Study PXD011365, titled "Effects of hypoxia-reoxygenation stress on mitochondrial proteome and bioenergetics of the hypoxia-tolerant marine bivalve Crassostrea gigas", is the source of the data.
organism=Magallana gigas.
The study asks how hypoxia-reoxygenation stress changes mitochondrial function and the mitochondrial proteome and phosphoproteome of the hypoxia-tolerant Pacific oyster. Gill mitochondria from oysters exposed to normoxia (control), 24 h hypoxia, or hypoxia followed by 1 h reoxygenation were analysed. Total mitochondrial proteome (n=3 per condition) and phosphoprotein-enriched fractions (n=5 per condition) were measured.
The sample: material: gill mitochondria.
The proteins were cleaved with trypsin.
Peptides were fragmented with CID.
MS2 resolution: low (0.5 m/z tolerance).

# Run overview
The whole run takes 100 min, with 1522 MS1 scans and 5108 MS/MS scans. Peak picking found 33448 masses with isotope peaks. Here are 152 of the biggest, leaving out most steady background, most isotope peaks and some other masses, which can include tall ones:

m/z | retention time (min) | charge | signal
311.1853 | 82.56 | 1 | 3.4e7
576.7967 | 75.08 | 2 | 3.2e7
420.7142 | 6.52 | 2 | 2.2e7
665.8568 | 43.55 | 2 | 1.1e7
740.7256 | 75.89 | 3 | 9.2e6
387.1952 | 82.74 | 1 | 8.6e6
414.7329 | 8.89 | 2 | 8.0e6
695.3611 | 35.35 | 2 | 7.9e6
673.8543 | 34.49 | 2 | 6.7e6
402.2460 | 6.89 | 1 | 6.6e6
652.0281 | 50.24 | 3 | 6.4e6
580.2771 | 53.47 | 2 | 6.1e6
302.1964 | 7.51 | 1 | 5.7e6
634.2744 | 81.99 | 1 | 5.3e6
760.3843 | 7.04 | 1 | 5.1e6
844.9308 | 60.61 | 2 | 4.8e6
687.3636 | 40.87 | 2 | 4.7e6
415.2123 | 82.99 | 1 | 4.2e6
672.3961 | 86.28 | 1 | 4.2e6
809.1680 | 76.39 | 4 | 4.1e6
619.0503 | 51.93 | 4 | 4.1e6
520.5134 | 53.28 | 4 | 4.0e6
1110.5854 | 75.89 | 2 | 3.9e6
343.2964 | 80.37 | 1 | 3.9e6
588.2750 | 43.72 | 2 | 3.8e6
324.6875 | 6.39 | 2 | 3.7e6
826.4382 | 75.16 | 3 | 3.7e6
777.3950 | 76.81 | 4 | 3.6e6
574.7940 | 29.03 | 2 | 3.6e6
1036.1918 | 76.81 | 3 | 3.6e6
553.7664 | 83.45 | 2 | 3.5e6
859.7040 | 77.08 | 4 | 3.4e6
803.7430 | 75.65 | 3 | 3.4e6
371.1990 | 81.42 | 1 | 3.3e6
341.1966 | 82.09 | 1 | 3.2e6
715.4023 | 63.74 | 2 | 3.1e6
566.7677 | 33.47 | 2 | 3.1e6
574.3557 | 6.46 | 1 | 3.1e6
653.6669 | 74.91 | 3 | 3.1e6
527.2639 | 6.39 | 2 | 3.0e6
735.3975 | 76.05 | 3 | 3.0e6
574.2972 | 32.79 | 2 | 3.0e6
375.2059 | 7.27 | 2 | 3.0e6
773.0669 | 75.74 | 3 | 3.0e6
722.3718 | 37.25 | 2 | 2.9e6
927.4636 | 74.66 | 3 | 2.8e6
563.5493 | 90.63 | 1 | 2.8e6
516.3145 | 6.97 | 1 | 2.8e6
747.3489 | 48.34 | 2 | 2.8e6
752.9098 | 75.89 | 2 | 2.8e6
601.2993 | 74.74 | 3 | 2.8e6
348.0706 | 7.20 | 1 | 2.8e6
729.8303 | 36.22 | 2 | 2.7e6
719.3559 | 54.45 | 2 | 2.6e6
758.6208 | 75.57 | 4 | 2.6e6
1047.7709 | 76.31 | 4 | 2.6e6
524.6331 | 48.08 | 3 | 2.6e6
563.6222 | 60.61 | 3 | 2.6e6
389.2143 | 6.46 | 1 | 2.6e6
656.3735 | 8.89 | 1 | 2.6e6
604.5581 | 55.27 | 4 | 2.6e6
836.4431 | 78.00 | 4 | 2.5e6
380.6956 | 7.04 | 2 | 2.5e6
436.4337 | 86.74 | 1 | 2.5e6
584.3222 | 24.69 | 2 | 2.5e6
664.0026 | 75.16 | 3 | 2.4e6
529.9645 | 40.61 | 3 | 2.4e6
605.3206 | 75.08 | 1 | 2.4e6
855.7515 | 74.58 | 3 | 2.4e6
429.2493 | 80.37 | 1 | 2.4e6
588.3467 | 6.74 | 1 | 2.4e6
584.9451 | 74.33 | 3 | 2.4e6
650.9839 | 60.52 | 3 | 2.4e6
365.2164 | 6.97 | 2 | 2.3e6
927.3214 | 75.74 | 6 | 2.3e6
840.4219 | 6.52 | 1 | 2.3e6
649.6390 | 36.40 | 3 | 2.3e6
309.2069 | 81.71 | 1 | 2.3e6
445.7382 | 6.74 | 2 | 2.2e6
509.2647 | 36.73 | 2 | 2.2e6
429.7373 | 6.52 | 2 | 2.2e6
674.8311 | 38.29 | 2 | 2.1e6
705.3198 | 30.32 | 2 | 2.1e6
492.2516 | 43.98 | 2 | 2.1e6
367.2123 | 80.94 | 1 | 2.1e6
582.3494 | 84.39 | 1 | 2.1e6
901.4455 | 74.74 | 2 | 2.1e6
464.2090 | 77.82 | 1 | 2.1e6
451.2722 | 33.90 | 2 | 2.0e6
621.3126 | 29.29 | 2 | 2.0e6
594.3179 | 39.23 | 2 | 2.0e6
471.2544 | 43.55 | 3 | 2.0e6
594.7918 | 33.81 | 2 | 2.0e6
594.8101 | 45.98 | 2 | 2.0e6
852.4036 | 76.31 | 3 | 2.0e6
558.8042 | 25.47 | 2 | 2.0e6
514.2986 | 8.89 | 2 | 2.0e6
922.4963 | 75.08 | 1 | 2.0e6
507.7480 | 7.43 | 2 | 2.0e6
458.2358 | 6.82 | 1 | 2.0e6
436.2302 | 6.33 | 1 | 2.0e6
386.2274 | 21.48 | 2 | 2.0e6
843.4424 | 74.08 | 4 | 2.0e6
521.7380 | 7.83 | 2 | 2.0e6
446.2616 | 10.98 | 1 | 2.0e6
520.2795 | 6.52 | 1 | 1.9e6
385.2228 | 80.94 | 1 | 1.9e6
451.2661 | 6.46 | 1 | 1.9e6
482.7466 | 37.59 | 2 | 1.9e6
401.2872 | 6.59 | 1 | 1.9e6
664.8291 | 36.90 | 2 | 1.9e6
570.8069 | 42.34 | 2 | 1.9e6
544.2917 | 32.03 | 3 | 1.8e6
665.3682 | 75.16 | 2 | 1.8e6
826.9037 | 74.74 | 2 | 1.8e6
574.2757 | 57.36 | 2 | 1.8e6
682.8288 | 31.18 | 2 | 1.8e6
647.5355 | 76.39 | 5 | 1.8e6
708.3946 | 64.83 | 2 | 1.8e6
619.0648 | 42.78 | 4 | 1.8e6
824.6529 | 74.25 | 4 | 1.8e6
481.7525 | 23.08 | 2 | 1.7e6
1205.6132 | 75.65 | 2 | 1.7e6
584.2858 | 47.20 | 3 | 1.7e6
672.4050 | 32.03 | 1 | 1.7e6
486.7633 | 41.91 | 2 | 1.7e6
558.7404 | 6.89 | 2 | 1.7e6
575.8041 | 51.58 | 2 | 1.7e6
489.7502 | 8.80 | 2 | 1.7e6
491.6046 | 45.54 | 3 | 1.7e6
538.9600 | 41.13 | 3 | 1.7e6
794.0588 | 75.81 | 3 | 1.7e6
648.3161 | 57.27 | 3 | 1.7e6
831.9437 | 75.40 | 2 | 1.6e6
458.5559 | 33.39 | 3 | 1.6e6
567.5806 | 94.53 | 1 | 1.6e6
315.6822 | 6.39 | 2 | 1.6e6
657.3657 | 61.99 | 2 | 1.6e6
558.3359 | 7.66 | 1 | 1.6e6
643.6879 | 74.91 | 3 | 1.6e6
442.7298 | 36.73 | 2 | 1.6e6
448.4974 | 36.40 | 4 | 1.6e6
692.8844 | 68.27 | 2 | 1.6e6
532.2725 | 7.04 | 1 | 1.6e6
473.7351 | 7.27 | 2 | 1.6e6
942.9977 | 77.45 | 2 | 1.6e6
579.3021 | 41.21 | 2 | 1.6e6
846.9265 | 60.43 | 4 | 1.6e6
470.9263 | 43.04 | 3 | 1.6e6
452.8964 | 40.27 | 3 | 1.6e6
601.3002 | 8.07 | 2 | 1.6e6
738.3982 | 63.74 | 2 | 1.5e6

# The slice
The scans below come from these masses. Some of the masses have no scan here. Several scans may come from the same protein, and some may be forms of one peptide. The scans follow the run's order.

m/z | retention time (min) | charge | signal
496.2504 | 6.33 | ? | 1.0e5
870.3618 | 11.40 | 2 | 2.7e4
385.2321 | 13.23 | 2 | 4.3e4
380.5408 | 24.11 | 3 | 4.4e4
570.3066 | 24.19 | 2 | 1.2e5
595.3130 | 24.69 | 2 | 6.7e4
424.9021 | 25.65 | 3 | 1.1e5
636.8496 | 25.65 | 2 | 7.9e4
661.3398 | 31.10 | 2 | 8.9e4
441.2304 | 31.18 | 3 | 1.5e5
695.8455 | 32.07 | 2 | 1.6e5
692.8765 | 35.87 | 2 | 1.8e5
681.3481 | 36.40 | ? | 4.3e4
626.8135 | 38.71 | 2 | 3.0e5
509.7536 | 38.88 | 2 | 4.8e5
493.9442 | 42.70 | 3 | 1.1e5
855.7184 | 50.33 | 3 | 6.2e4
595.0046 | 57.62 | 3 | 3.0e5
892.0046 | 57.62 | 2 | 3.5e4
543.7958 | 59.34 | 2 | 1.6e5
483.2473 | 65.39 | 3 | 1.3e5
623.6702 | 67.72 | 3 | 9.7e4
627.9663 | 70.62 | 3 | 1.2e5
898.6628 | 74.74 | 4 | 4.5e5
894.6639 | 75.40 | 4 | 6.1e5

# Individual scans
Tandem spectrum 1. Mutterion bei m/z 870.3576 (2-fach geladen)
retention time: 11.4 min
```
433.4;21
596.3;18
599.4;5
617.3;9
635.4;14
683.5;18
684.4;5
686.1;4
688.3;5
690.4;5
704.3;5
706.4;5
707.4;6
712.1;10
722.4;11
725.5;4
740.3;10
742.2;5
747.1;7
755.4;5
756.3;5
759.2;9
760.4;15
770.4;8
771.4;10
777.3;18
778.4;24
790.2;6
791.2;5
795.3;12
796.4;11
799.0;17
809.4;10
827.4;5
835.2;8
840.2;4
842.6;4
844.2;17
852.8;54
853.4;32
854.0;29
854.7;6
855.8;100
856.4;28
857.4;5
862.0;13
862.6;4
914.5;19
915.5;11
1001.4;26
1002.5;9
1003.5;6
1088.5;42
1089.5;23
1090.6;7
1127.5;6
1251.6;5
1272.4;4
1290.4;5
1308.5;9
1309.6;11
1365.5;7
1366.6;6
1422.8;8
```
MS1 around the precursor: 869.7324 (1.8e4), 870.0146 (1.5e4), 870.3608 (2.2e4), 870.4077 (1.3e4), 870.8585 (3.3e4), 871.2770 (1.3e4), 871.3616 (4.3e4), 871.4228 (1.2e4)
Annotation: none
Assignment: no peptide assigned

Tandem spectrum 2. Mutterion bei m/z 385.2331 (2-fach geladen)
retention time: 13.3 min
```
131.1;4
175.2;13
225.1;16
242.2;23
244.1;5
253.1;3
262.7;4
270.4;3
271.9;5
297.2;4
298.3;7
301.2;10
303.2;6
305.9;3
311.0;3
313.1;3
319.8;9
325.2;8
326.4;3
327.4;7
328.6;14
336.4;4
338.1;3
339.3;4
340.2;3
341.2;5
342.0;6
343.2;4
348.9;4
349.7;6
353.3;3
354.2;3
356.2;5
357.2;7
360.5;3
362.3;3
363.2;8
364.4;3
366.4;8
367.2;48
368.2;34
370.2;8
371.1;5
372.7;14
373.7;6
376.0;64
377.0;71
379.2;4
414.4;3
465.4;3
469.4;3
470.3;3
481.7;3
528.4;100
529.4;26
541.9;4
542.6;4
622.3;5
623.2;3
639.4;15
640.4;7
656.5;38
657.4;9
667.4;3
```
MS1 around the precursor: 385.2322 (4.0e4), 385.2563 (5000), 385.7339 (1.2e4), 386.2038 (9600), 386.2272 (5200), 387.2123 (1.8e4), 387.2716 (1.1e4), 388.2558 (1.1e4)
Annotation: 225.1 [b2-NH3], 242.2 [b2], 244.1 [y2], 301.2 [y3], 338.1 [b3-H2O], 339.3 [b3-NH3], 356.2 [b3], 376.0 [prec-H2O 2+], 414.4 [y4], 469.4 [b4], 528.4 [y5], 529.4 [y5 iso1], 639.4 [y6-NH3], 640.4 [y6-NH3 iso1], 656.5 [y6], 657.4 [y6 iso1]
Assignment: IQNLGPK
Confidence in the match: high, 98%
Protein: long-chain-fatty-acid--CoA ligase (A0A8W8IL50, Magallana gigas)

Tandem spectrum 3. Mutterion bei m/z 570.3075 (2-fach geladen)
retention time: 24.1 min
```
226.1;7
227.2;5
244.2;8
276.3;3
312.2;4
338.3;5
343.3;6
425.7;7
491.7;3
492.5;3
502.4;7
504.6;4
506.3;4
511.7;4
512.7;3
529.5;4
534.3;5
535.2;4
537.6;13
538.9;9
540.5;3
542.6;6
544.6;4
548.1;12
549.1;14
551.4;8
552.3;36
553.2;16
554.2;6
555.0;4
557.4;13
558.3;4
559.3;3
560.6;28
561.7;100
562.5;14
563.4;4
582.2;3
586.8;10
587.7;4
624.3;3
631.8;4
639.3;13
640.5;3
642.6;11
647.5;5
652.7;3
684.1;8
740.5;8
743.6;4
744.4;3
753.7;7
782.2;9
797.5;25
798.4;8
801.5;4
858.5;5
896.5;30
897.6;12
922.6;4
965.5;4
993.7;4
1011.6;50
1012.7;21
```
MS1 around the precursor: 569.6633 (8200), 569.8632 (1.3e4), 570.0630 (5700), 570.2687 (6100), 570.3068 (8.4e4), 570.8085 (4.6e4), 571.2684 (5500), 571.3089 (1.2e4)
Annotation: 226.1 [b2-H2O], 244.2 [b2], 343.3 [b3], 506.3 [y9 2+], 534.3 [y4-H2O], 552.3 [y4], 553.2 [y4 iso1], 561.7 [prec-H2O 2+], 639.3 [y5], 640.5 [y5 iso1], 740.5 [y6], 797.5 [y7], 798.4 [y7 iso1], 896.5 [y8], 897.6 [y8 iso1], 965.5 [b9], 1011.6 [y9], 1012.7 [y9 iso1]
Assignment: KN[+0.9840]VGTSYTLR
Confidence in the match: high, 99%
Protein: Cadherin domain-containing protein (A0A8W8I371, Magallana gigas)

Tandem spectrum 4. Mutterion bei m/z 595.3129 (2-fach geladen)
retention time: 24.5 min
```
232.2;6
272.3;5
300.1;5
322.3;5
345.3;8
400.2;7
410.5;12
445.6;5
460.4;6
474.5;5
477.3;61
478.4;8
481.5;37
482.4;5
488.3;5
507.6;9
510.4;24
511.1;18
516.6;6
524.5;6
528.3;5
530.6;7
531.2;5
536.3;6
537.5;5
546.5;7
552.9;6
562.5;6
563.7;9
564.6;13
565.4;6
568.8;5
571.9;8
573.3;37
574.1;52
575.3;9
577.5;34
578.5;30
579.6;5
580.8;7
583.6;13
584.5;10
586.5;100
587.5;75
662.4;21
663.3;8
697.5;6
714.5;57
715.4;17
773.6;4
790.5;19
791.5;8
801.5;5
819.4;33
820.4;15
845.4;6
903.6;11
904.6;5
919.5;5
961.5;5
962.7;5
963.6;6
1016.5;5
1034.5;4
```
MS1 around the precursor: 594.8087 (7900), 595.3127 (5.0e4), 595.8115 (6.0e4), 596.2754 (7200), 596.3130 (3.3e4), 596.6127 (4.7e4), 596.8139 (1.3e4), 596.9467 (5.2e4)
Annotation: 232.2 [y2], 345.3 [y3], 400.2 [b4], 474.5 [y4], 510.4 [b5-H2O], 528.3 [b5], 586.5 [prec-H2O 2+], 662.4 [y6], 663.3 [y6 iso1], 790.5 [y7], 791.5 [y7 iso1], 845.4 [b8], 903.6 [y8], 904.6 [y8 iso1]
Assignment: TGQIQSTELGR
Confidence in the match: high, 99%
Protein: U5 small nuclear ribonucleoprotein 200 kDa helicase (A0A8W8IK56, Magallana gigas)

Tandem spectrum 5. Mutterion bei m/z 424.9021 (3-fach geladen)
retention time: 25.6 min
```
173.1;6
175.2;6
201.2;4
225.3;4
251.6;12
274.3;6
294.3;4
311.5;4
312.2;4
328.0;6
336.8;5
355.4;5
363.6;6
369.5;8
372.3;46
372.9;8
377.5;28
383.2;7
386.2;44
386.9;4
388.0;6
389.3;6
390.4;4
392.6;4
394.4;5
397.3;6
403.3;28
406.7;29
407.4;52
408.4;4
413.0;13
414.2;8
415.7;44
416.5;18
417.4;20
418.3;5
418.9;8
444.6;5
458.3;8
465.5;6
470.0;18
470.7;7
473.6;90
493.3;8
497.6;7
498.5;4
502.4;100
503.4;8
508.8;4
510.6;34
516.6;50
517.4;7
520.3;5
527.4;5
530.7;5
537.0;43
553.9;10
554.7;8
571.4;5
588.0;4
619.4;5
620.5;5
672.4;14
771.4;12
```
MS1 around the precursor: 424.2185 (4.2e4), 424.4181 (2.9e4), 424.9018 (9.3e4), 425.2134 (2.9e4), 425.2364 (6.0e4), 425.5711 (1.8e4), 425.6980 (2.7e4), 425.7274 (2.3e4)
Annotation: 173.1 [a2], 175.2 [y1], 201.2 [b2], 251.6 [y4 2+], 274.3 [y2], 336.8 [b6 2+], 377.5 [b7-H2O 2+], 386.2 [b7 2+], 403.3 [y3], 415.7 [y7 2+], 418.9 [prec-H2O 3+], 502.4 [y4], 503.4 [y4 iso1], 537.0 [y9 2+], 672.4 [b6], 771.4 [b7]
Assignment: SLNKNDVVEVR
Confidence in the match: high, 99%
Protein: SAGA-associated factor 11 homolog (CGI_10026448, K1RJM8, Magallana gigas)

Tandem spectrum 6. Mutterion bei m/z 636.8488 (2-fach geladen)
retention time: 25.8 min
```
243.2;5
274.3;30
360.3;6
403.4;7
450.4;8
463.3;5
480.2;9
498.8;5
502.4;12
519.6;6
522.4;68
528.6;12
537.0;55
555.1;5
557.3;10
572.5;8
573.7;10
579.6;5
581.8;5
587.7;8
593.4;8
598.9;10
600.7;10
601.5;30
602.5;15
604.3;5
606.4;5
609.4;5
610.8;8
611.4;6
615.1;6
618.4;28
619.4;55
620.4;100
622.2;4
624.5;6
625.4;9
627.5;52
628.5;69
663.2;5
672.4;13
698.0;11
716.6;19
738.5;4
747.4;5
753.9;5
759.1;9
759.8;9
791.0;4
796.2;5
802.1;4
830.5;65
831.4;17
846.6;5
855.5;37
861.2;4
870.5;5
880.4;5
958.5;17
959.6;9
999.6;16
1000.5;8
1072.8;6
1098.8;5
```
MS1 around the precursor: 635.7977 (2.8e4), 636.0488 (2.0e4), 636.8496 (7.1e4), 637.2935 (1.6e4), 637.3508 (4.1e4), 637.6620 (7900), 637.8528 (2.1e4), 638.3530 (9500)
Same neutral mass as scan 5, in a different charge state and at about the same time. Shared peaks include scan 5's b6, y2, y3, y4 and y9 2+.
Annotation: 274.3 [y2], 403.4 [y3], 502.4 [y4], 537.0 [y9 2+], 557.3 [b5], 593.4 [y10 2+], 601.5 [y5], 602.5 [y5 iso1], 627.5 [prec-H2O 2+], 672.4 [b6], 716.6 [y6], 830.5 [y7], 831.4 [y7 iso1], 870.5 [b8], 958.5 [y8], 959.6 [y8 iso1], 999.6 [b9], 1000.5 [b9 iso1], 1072.8 [y9], 1098.8 [b10]
Assignment: SLNKNDVVEVR
Confidence in the match: high, 99%
Protein: SAGA-associated factor 11 homolog (CGI_10026448, K1RJM8, Magallana gigas)

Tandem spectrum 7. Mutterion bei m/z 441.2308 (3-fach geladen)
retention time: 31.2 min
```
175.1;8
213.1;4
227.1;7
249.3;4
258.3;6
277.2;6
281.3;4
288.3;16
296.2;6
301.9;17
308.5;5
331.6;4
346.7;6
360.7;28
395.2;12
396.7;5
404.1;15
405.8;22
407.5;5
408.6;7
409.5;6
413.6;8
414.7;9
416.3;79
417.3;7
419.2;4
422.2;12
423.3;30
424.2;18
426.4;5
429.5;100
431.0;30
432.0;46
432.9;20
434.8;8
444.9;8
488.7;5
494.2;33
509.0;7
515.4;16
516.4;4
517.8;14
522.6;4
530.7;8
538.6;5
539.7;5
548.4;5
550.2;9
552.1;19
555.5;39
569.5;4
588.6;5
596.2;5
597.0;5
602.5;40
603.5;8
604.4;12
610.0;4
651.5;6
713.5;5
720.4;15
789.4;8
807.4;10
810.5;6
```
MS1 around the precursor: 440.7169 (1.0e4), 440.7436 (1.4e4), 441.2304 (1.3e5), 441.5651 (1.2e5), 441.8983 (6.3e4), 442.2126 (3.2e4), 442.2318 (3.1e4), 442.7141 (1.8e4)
Annotation: 175.1 [y1], 288.3 [y2], 296.2 [b5 2+], 301.9 [y5 2+], 360.7 [b6 2+], 395.2 [b7-H2O 2+], 404.1 [b7 2+], 405.8 [y7-H2O 2+], 414.7 [y7 2+], 416.3 [y3], 417.3 [y3 iso1], 444.9 [b8-H2O 2+], 494.2 [b4], 515.4 [y4], 516.4 [y4 iso1], 517.8 [b9 2+], 602.5 [y5], 603.5 [y5 iso1], 720.4 [b6], 789.4 [b7-H2O], 807.4 [b7], 810.5 [y7-H2O]
Assignment: KSDYPESVQLR
Confidence in the match: high, 99%
Protein: long-chain-fatty-acid--CoA ligase (A0A8W8IL50, Magallana gigas)

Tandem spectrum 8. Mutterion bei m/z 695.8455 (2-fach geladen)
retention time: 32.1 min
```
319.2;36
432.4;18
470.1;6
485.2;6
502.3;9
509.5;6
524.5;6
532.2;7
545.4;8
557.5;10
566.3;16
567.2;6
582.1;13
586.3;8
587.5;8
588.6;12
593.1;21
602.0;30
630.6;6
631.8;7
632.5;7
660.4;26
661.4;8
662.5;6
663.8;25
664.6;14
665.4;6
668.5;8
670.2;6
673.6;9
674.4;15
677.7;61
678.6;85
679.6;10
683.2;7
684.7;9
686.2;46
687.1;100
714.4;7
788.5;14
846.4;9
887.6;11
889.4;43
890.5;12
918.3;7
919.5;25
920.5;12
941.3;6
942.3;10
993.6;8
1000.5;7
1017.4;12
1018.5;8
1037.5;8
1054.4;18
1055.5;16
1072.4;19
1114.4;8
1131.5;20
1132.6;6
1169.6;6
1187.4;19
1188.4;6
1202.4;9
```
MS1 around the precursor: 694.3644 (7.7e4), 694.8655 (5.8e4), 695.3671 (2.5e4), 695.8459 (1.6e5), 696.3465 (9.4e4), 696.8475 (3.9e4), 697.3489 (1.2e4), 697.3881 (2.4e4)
Annotation: 319.2 [y3], 432.4 [y4], 485.2 [b5-NH3], 502.3 [b5], 509.5 [y9 2+], 545.4 [y5], 566.3 [y10 2+], 586.3 [b6-NH3], 602.0 [y11 2+], 660.4 [y6], 661.4 [y6 iso1], 687.1 [prec-H2O 2+], 714.4 [b7-NH3], 788.5 [y7], 846.4 [b8], 889.4 [y8], 890.5 [y8 iso1], 941.3 [b9-H2O], 942.3 [b9-NH3], 1000.5 [y9-NH3], 1017.4 [y9], 1018.5 [y9 iso1], 1054.4 [b10-H2O], 1072.4 [b10], 1114.4 [y10-NH3], 1131.5 [y10], 1132.6 [y10 iso1], 1169.6 [b11-H2O], 1187.4 [b11], 1188.4 [b11 iso1], 1202.4 [y11]
Assignment: TSANQTQDLIDGK
Confidence in the match: high, 99%
Protein: SAGA-associated factor 11 homolog (CGI_10026448, K1RJM8, Magallana gigas)

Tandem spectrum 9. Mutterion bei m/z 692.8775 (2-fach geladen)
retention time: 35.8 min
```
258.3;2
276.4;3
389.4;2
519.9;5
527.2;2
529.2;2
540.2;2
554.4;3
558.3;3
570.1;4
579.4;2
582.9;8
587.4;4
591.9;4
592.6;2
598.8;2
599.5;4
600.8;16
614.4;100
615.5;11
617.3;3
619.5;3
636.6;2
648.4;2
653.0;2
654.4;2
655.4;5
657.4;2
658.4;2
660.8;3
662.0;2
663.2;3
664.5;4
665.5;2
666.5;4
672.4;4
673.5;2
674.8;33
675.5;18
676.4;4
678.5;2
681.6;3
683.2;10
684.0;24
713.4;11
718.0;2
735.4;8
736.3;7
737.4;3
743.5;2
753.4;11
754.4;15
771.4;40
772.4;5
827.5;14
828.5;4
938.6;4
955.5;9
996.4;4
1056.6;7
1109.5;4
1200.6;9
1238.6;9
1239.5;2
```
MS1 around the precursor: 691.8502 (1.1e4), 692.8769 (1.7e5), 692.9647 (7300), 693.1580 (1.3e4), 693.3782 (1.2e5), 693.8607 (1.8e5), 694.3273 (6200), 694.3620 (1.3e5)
Annotation: 258.3 [y2-H2O], 540.2 [b6-H2O], 558.3 [b6], 600.8 [y11 2+], 614.4 [y5], 615.5 [y5 iso1], 654.4 [b7-H2O], 655.4 [b7-NH3], 657.4 [y12 2+], 672.4 [b7], 673.5 [b7 iso1], 684.0 [prec-H2O 2+], 713.4 [y6], 753.4 [b8-H2O], 754.4 [b8-NH3], 771.4 [b8], 772.4 [b8 iso1], 827.5 [y7], 828.5 [y7 iso1], 938.6 [y8-NH3], 955.5 [y8], 1056.6 [y9], 1109.5 [b11], 1200.6 [y11], 1238.6 [b12], 1239.5 [b12 iso1]
Assignment: AIGSTQNVPQLEK
Confidence in the match: high, 99%
Protein: SAGA-associated factor 11 homolog (CGI_10026448, K1RJM8, Magallana gigas)

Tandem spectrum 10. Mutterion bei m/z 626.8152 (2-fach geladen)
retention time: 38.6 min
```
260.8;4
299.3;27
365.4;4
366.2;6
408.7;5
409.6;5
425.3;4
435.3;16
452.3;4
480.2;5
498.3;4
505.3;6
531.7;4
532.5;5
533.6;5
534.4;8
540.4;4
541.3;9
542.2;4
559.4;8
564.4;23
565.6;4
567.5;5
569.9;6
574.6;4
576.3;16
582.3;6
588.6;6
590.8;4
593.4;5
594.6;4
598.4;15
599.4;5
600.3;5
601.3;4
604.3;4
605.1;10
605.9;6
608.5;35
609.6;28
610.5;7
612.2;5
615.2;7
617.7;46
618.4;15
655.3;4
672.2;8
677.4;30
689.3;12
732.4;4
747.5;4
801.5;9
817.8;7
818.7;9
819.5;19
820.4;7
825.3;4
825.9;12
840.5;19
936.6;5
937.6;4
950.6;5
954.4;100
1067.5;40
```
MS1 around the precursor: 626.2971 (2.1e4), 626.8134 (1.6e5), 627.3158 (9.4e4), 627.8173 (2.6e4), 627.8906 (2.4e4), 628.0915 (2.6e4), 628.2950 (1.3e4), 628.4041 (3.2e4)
Annotation: 299.3 [b3], 435.3 [y4], 534.4 [y9 2+], 559.4 [b5-NH3], 564.4 [y5], 576.3 [b5], 617.7 [prec-H2O 2+], 677.4 [y6], 689.3 [b6], 801.5 [b7-NH3], 818.7 [b7], 840.5 [y7], 936.6 [y8-H2O], 954.4 [y8], 1067.5 [y9]
Assignment: NAINYIESNSK
Confidence in the match: high, 99%
Protein: G-protein coupled receptors family 3 profile domain-containing protein (A0A8W8K829, Magallana gigas)

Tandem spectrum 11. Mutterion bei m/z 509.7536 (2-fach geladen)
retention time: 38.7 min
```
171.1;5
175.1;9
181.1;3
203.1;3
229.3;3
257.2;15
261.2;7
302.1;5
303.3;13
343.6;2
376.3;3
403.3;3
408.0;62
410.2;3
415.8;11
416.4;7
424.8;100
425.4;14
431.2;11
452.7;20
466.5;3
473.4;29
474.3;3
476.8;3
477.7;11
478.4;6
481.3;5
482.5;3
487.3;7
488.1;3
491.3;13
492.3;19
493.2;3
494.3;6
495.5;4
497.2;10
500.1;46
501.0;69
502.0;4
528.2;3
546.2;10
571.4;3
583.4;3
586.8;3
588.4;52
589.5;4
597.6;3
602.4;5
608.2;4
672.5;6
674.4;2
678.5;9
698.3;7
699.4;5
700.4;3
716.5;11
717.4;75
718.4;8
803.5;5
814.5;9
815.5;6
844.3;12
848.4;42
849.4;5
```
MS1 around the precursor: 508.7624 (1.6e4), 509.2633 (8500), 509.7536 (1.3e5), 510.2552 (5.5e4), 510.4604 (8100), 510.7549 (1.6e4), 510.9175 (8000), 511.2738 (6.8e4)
Annotation: 171.1 [b2], 175.1 [y1], 302.1 [b3], 303.3 [y2], 403.3 [a4], 415.8 [y7-H2O 2+], 416.4 [y3], 424.8 [y7 2+], 431.2 [b4], 473.4 [y4], 474.3 [y4 iso1], 481.3 [y8 2+], 501.0 [prec-H2O 2+], 528.2 [b5-H2O], 546.2 [b5], 571.4 [y5-NH3], 588.4 [y5], 589.5 [y5 iso1], 698.3 [b7-H2O], 716.5 [b7], 717.4 [y6], 718.4 [y6 iso1], 844.3 [b8], 848.4 [y7], 849.4 [y7 iso1]
Assignment: GLMEDGLQR
Confidence in the match: high, 99%
Protein: Cadherin domain-containing protein (A0A8W8I371, Magallana gigas)

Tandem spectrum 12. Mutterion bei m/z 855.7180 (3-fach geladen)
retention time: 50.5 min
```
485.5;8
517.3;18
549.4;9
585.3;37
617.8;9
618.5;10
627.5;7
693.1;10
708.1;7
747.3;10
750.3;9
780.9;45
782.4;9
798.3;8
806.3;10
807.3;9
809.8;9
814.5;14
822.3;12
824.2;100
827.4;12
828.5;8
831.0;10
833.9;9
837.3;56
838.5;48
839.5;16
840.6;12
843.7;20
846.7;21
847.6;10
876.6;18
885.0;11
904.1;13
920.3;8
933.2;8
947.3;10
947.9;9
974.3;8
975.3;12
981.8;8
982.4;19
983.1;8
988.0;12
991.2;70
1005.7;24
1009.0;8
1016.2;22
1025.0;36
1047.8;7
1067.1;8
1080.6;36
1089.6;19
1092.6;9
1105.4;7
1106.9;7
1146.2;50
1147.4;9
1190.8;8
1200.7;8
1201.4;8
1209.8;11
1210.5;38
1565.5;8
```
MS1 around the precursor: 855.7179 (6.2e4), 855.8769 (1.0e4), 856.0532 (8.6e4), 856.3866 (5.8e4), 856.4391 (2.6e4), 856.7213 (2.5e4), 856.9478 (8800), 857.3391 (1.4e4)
Annotation: 517.3 [y4], 585.3 [b6], 618.5 [y5], 747.3 [y6], 780.9 [b15 2+], 876.6 [y7], 904.1 [y15 2+], 991.2 [y17 2+], 1005.7 [y8], 1016.2 [b19-H2O 2+], 1025.0 [b19 2+], 1047.8 [y18 2+], 1067.1 [y19-H2O 2+], 1080.6 [b20-H2O 2+], 1089.6 [b11 or b20 2+], 1146.2 [b21 2+], 1201.4 [b22-H2O 2+]
Assignment: LDDAGISSSENDENLEEETEIQK
Confidence in the match: high, 99%
Protein: SAGA-associated factor 11 homolog (CGI_10026448, K1RJM8, Magallana gigas)

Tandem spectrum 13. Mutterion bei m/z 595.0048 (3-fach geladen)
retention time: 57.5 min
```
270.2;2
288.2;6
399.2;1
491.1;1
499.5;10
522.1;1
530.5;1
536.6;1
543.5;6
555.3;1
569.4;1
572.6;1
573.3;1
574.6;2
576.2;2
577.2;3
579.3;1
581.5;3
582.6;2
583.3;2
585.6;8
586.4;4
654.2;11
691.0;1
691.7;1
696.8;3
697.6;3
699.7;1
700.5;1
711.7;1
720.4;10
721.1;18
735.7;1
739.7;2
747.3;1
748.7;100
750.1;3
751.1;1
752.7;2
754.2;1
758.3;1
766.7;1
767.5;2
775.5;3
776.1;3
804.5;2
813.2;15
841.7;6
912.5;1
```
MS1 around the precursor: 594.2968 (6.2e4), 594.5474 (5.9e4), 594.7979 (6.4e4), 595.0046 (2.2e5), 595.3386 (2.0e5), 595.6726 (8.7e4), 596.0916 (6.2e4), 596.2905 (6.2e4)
Annotation: 270.2 [b3-H2O], 288.2 [b3], 499.5 [y14 3+ or y9-NH3 2+], 543.5 [y10 2+], 748.7 [y14 2+], 813.2 [y15 2+], 841.7 [y16 2+]
Assignment: TGEPTLVATLSDPVKVR
Confidence in the match: fairly high, 90%
Protein: SAGA-associated factor 11 homolog (CGI_10026448, K1RJM8, Magallana gigas)

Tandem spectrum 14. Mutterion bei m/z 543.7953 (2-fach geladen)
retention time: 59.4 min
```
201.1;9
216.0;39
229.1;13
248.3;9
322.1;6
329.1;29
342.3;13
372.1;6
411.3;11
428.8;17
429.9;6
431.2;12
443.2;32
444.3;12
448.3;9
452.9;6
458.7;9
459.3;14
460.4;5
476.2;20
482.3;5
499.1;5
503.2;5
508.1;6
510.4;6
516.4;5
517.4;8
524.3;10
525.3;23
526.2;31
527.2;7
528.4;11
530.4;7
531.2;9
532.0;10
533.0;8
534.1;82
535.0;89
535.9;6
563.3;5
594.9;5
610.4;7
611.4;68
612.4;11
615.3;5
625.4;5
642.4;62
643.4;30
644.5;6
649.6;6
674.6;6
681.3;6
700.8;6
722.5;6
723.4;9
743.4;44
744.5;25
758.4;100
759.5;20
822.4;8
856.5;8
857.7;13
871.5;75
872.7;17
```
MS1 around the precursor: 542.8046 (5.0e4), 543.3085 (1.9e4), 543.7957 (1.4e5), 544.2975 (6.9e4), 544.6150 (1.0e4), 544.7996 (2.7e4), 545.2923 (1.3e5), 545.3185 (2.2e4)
Annotation: 216.0 [b2], 329.1 [b3], 411.3 [y3], 459.3 [b4-NH3], 460.4 [b4-NH3 iso1], 476.2 [b4], 524.3 [y4], 535.0 [prec-H2O 2+], 563.3 [b5], 611.4 [y5], 612.4 [y5 iso1], 758.4 [y6], 759.5 [y6 iso1], 822.4 [b7-NH3], 871.5 [y7]
Assignment: TNLFSLYTK
Confidence in the match: high, 99%
Protein: SAGA-associated factor 11 homolog (CGI_10026448, K1RJM8, Magallana gigas)

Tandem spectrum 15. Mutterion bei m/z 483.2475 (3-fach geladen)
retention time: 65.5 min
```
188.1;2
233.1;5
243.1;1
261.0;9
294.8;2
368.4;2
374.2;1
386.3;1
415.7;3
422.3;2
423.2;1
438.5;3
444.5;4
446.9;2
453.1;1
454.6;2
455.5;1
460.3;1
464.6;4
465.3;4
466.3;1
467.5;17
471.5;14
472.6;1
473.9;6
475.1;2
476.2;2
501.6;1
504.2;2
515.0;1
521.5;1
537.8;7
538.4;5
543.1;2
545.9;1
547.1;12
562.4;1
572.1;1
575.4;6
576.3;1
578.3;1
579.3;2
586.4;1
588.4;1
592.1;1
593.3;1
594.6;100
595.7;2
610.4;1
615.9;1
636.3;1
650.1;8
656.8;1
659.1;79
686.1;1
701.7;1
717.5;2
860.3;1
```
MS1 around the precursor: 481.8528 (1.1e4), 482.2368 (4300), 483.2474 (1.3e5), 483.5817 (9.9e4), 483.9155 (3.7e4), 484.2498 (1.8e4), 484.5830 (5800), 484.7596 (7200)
Annotation: 233.1 [a2], 261.0 [b2], 294.8 [y4 2+], 415.7 [y6 2+], 537.8 [y8 2+], 594.6 [y9 2+], 650.1 [y10-H2O 2+], 659.1 [y10 2+]
Assignment: MELDELEVWRK
Confidence in the match: high, 99%
Protein: BSD domain-containing protein (A0A8W8HY89, Magallana gigas)

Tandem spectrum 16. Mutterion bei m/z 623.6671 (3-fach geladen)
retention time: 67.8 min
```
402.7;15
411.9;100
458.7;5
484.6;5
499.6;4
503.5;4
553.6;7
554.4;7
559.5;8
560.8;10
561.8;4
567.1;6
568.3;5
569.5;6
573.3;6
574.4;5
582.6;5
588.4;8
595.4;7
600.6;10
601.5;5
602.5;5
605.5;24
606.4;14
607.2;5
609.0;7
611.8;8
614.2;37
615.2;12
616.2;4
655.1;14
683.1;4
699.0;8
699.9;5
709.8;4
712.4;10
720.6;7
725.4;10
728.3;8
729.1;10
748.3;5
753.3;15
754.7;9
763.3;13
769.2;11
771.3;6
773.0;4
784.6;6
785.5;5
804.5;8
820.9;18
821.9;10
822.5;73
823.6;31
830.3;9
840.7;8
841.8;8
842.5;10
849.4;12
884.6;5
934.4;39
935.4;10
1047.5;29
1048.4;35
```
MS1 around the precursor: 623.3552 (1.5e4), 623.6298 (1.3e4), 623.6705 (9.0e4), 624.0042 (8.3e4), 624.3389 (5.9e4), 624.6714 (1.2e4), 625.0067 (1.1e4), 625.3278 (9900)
Annotation: 411.9 [b7 2+], 712.4 [y12 2+], 804.5 [b7-H2O], 822.5 [b7], 823.6 [b7 iso1], 842.5 [y14 2+], 934.4 [y8], 1047.5 [y9]
Assignment: GKIFYNVLM[+15.9949]KGNQGQR
Confidence in the match: very low, 35%
Not ruled out: something unlisted, medium, 65%
Protein: Uncharacterized protein K03H1.5 (CGI_10008173, K1P7I7, Magallana gigas), if the peptide is right

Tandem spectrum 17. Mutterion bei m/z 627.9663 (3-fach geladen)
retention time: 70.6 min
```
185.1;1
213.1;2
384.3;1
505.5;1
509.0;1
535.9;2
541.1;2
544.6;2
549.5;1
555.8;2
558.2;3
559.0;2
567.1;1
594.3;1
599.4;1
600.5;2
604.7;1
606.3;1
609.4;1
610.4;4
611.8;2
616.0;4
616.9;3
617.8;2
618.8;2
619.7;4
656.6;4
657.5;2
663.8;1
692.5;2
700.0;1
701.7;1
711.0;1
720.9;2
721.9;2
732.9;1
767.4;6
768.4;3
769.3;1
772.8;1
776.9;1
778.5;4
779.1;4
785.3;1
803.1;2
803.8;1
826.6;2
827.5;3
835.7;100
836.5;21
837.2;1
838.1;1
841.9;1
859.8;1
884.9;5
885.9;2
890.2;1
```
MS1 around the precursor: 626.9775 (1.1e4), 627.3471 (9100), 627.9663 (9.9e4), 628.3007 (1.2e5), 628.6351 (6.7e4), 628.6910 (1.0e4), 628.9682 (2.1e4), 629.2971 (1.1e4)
Annotation: 213.1 [b2], 558.2 [b9 2+], 656.6 [y10 2+], 720.9 [y11 2+], 767.4 [y6], 768.4 [y6 iso1], 778.5 [y12 2+], 835.7 [y13 2+], 884.9 [y14 2+]
Assignment: LVNDEDRSWFDNLMK
Confidence in the match: high, 99%
Protein: SAGA-associated factor 11 homolog (CGI_10026448, K1RJM8, Magallana gigas)

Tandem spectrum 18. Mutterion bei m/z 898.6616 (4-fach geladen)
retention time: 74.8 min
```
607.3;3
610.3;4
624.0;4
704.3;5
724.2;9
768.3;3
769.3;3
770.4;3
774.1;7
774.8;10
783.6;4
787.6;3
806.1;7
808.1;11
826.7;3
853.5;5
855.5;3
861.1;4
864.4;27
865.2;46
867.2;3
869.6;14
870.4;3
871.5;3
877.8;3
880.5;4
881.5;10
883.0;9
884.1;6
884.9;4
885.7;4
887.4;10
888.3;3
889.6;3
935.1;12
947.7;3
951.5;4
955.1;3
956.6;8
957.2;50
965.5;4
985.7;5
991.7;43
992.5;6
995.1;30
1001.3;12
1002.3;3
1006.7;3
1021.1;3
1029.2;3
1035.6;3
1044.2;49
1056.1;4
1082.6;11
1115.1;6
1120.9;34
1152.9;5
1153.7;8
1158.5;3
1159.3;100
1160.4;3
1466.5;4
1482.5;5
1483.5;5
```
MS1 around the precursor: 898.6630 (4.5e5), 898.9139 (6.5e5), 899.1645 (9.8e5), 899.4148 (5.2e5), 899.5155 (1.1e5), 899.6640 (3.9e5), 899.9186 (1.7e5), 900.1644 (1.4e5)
Annotation: 610.3 [y5], 724.2 [y6], 808.1 [b20 3+], 864.4 [b22 3+], 887.4 [y7], 888.3 [y7 iso1], 935.1 [b15 2+ or y16-H2O 2+], 957.2 [b24 3+], 991.7 [b16 2+], 995.1 [b25 3+], 1001.3 [y8], 1002.3 [y8 iso1], 1044.2 [b26 3+], 1082.6 [b27 3+], 1120.9 [b28 3+], 1159.3 [b29 3+]
Assignment: LSNPHHYEFDM[+15.9949]FGNYIKPLTGINYNFDDDV
Confidence in the match: high, 98%
Protein: Uncharacterized protein (A0A8W8JW64, Magallana gigas)

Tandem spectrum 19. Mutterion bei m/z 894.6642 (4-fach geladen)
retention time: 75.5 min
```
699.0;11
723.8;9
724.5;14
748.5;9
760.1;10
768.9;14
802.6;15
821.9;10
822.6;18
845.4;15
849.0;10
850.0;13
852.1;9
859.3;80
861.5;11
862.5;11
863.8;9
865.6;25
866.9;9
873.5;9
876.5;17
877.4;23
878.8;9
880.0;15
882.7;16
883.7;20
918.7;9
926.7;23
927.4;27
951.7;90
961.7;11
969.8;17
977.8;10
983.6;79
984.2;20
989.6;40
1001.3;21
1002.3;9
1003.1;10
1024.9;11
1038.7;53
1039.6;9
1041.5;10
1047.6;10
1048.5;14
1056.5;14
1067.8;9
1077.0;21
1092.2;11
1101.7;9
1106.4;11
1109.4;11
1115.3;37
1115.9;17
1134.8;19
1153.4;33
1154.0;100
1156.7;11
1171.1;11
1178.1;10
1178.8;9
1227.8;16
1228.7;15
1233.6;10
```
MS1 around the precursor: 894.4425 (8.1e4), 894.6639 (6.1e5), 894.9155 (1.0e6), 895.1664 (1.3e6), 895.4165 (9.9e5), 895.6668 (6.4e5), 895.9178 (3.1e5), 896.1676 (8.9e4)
Relative to scan 18, this peptide measures about 15.99 Da lighter. Moved by the same mass, divided by the ion's charge: scan 18's b16 2+ to 983.6, b22 3+ to 859.3, b24 3+ to 951.7, b25 3+ to 989.6, b28 3+ to 1115.3.
Annotation: 859.3 [b22 3+], 951.7 [b24 3+], 983.6 [b16 2+], 989.6 [b25 3+], 1001.3 [y8 or y17 2+], 1038.7 [b26 3+ or b17-H2O 2+], 1047.6 [b17 2+], 1115.3 [b28 3+]
Assignment: LSNPHHYEFDMFGNYIKPLTGINYNFDDDV
Confidence in the match: high, 99%
Protein: Uncharacterized protein (A0A8W8JW64, Magallana gigas)

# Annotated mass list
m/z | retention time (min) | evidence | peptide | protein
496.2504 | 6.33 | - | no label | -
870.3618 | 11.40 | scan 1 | no label | -
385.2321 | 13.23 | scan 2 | IQNLGPK | long-chain-fatty-acid--CoA ligase (A0A8W8IL50)
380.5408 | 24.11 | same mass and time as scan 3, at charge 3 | KN[+0.9840]VGTSYTLR | Cadherin domain-containing protein (A0A8W8I371)
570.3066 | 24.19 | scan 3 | KN[+0.9840]VGTSYTLR | Cadherin domain-containing protein (A0A8W8I371)
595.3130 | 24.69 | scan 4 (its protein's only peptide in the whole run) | TGQIQSTELGR | U5 small nuclear ribonucleoprotein 200 kDa helicase (A0A8W8IK56) (rests on one peptide)
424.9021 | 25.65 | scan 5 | SLNKNDVVEVR | SAGA-associated factor 11 homolog (K1RJM8)
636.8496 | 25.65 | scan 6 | SLNKNDVVEVR | SAGA-associated factor 11 homolog (K1RJM8)
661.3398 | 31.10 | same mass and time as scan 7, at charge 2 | KSDYPESVQLR | long-chain-fatty-acid--CoA ligase (A0A8W8IL50)
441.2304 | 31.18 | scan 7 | KSDYPESVQLR | long-chain-fatty-acid--CoA ligase (A0A8W8IL50)
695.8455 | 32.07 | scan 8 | TSANQTQDLIDGK | SAGA-associated factor 11 homolog (K1RJM8)
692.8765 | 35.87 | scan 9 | AIGSTQNVPQLEK | SAGA-associated factor 11 homolog (K1RJM8)
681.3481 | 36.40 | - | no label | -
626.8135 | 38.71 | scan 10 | NAINYIESNSK | G-protein coupled receptors family 3 profile domain-containing protein (A0A8W8K829)
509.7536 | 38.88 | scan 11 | GLMEDGLQR | Cadherin domain-containing protein (A0A8W8I371)
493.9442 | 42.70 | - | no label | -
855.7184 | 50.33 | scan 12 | LDDAGISSSENDENLEEETEIQK | SAGA-associated factor 11 homolog (K1RJM8)
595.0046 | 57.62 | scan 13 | TGEPTLVATLSDPVKVR | SAGA-associated factor 11 homolog (K1RJM8)
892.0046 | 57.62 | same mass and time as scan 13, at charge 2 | TGEPTLVATLSDPVKVR | SAGA-associated factor 11 homolog (K1RJM8)
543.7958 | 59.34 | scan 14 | TNLFSLYTK | SAGA-associated factor 11 homolog (K1RJM8)
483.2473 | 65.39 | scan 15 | MELDELEVWRK | BSD domain-containing protein (A0A8W8HY89)
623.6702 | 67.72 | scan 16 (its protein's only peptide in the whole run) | GKIFYNVLM[+15.9949]KGNQGQR (only a guess) | Uncharacterized protein K03H1.5 (K1P7I7), if the peptide is right (rests on one peptide)
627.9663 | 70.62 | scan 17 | LVNDEDRSWFDNLMK | SAGA-associated factor 11 homolog (K1RJM8)
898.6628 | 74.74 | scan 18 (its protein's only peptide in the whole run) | LSNPHHYEFDM[+15.9949]FGNYIKPLTGINYNFDDDV | Uncharacterized protein (A0A8W8JW64) (rests on one peptide)
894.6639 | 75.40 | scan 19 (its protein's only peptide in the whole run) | LSNPHHYEFDMFGNYIKPLTGINYNFDDDV | Uncharacterized protein (A0A8W8JW64) (rests on one peptide)

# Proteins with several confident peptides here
- Scans 2 and 7: 2 peptides of long-chain-fatty-acid--CoA ligase (A0A8W8IL50, Magallana gigas). These scans cover residues 198-208 and 269-275 of its 672 residues.
- Scans 3 and 11: 2 peptides of Cadherin domain-containing protein (A0A8W8I371, Magallana gigas). These scans cover residues 1524-1533 and 1730-1738 of its 2193 residues.
- Scans 5, 6, 8, 9, 12, 13, 14 and 17: 7 peptides of SAGA-associated factor 11 homolog (CGI_10026448, K1RJM8, Magallana gigas). These scans cover residues 940-952, 2456-2478, 2563-2575, 2768-2782, 2985-2993, 3218-3228 and 3477-3493 of its 4558 residues.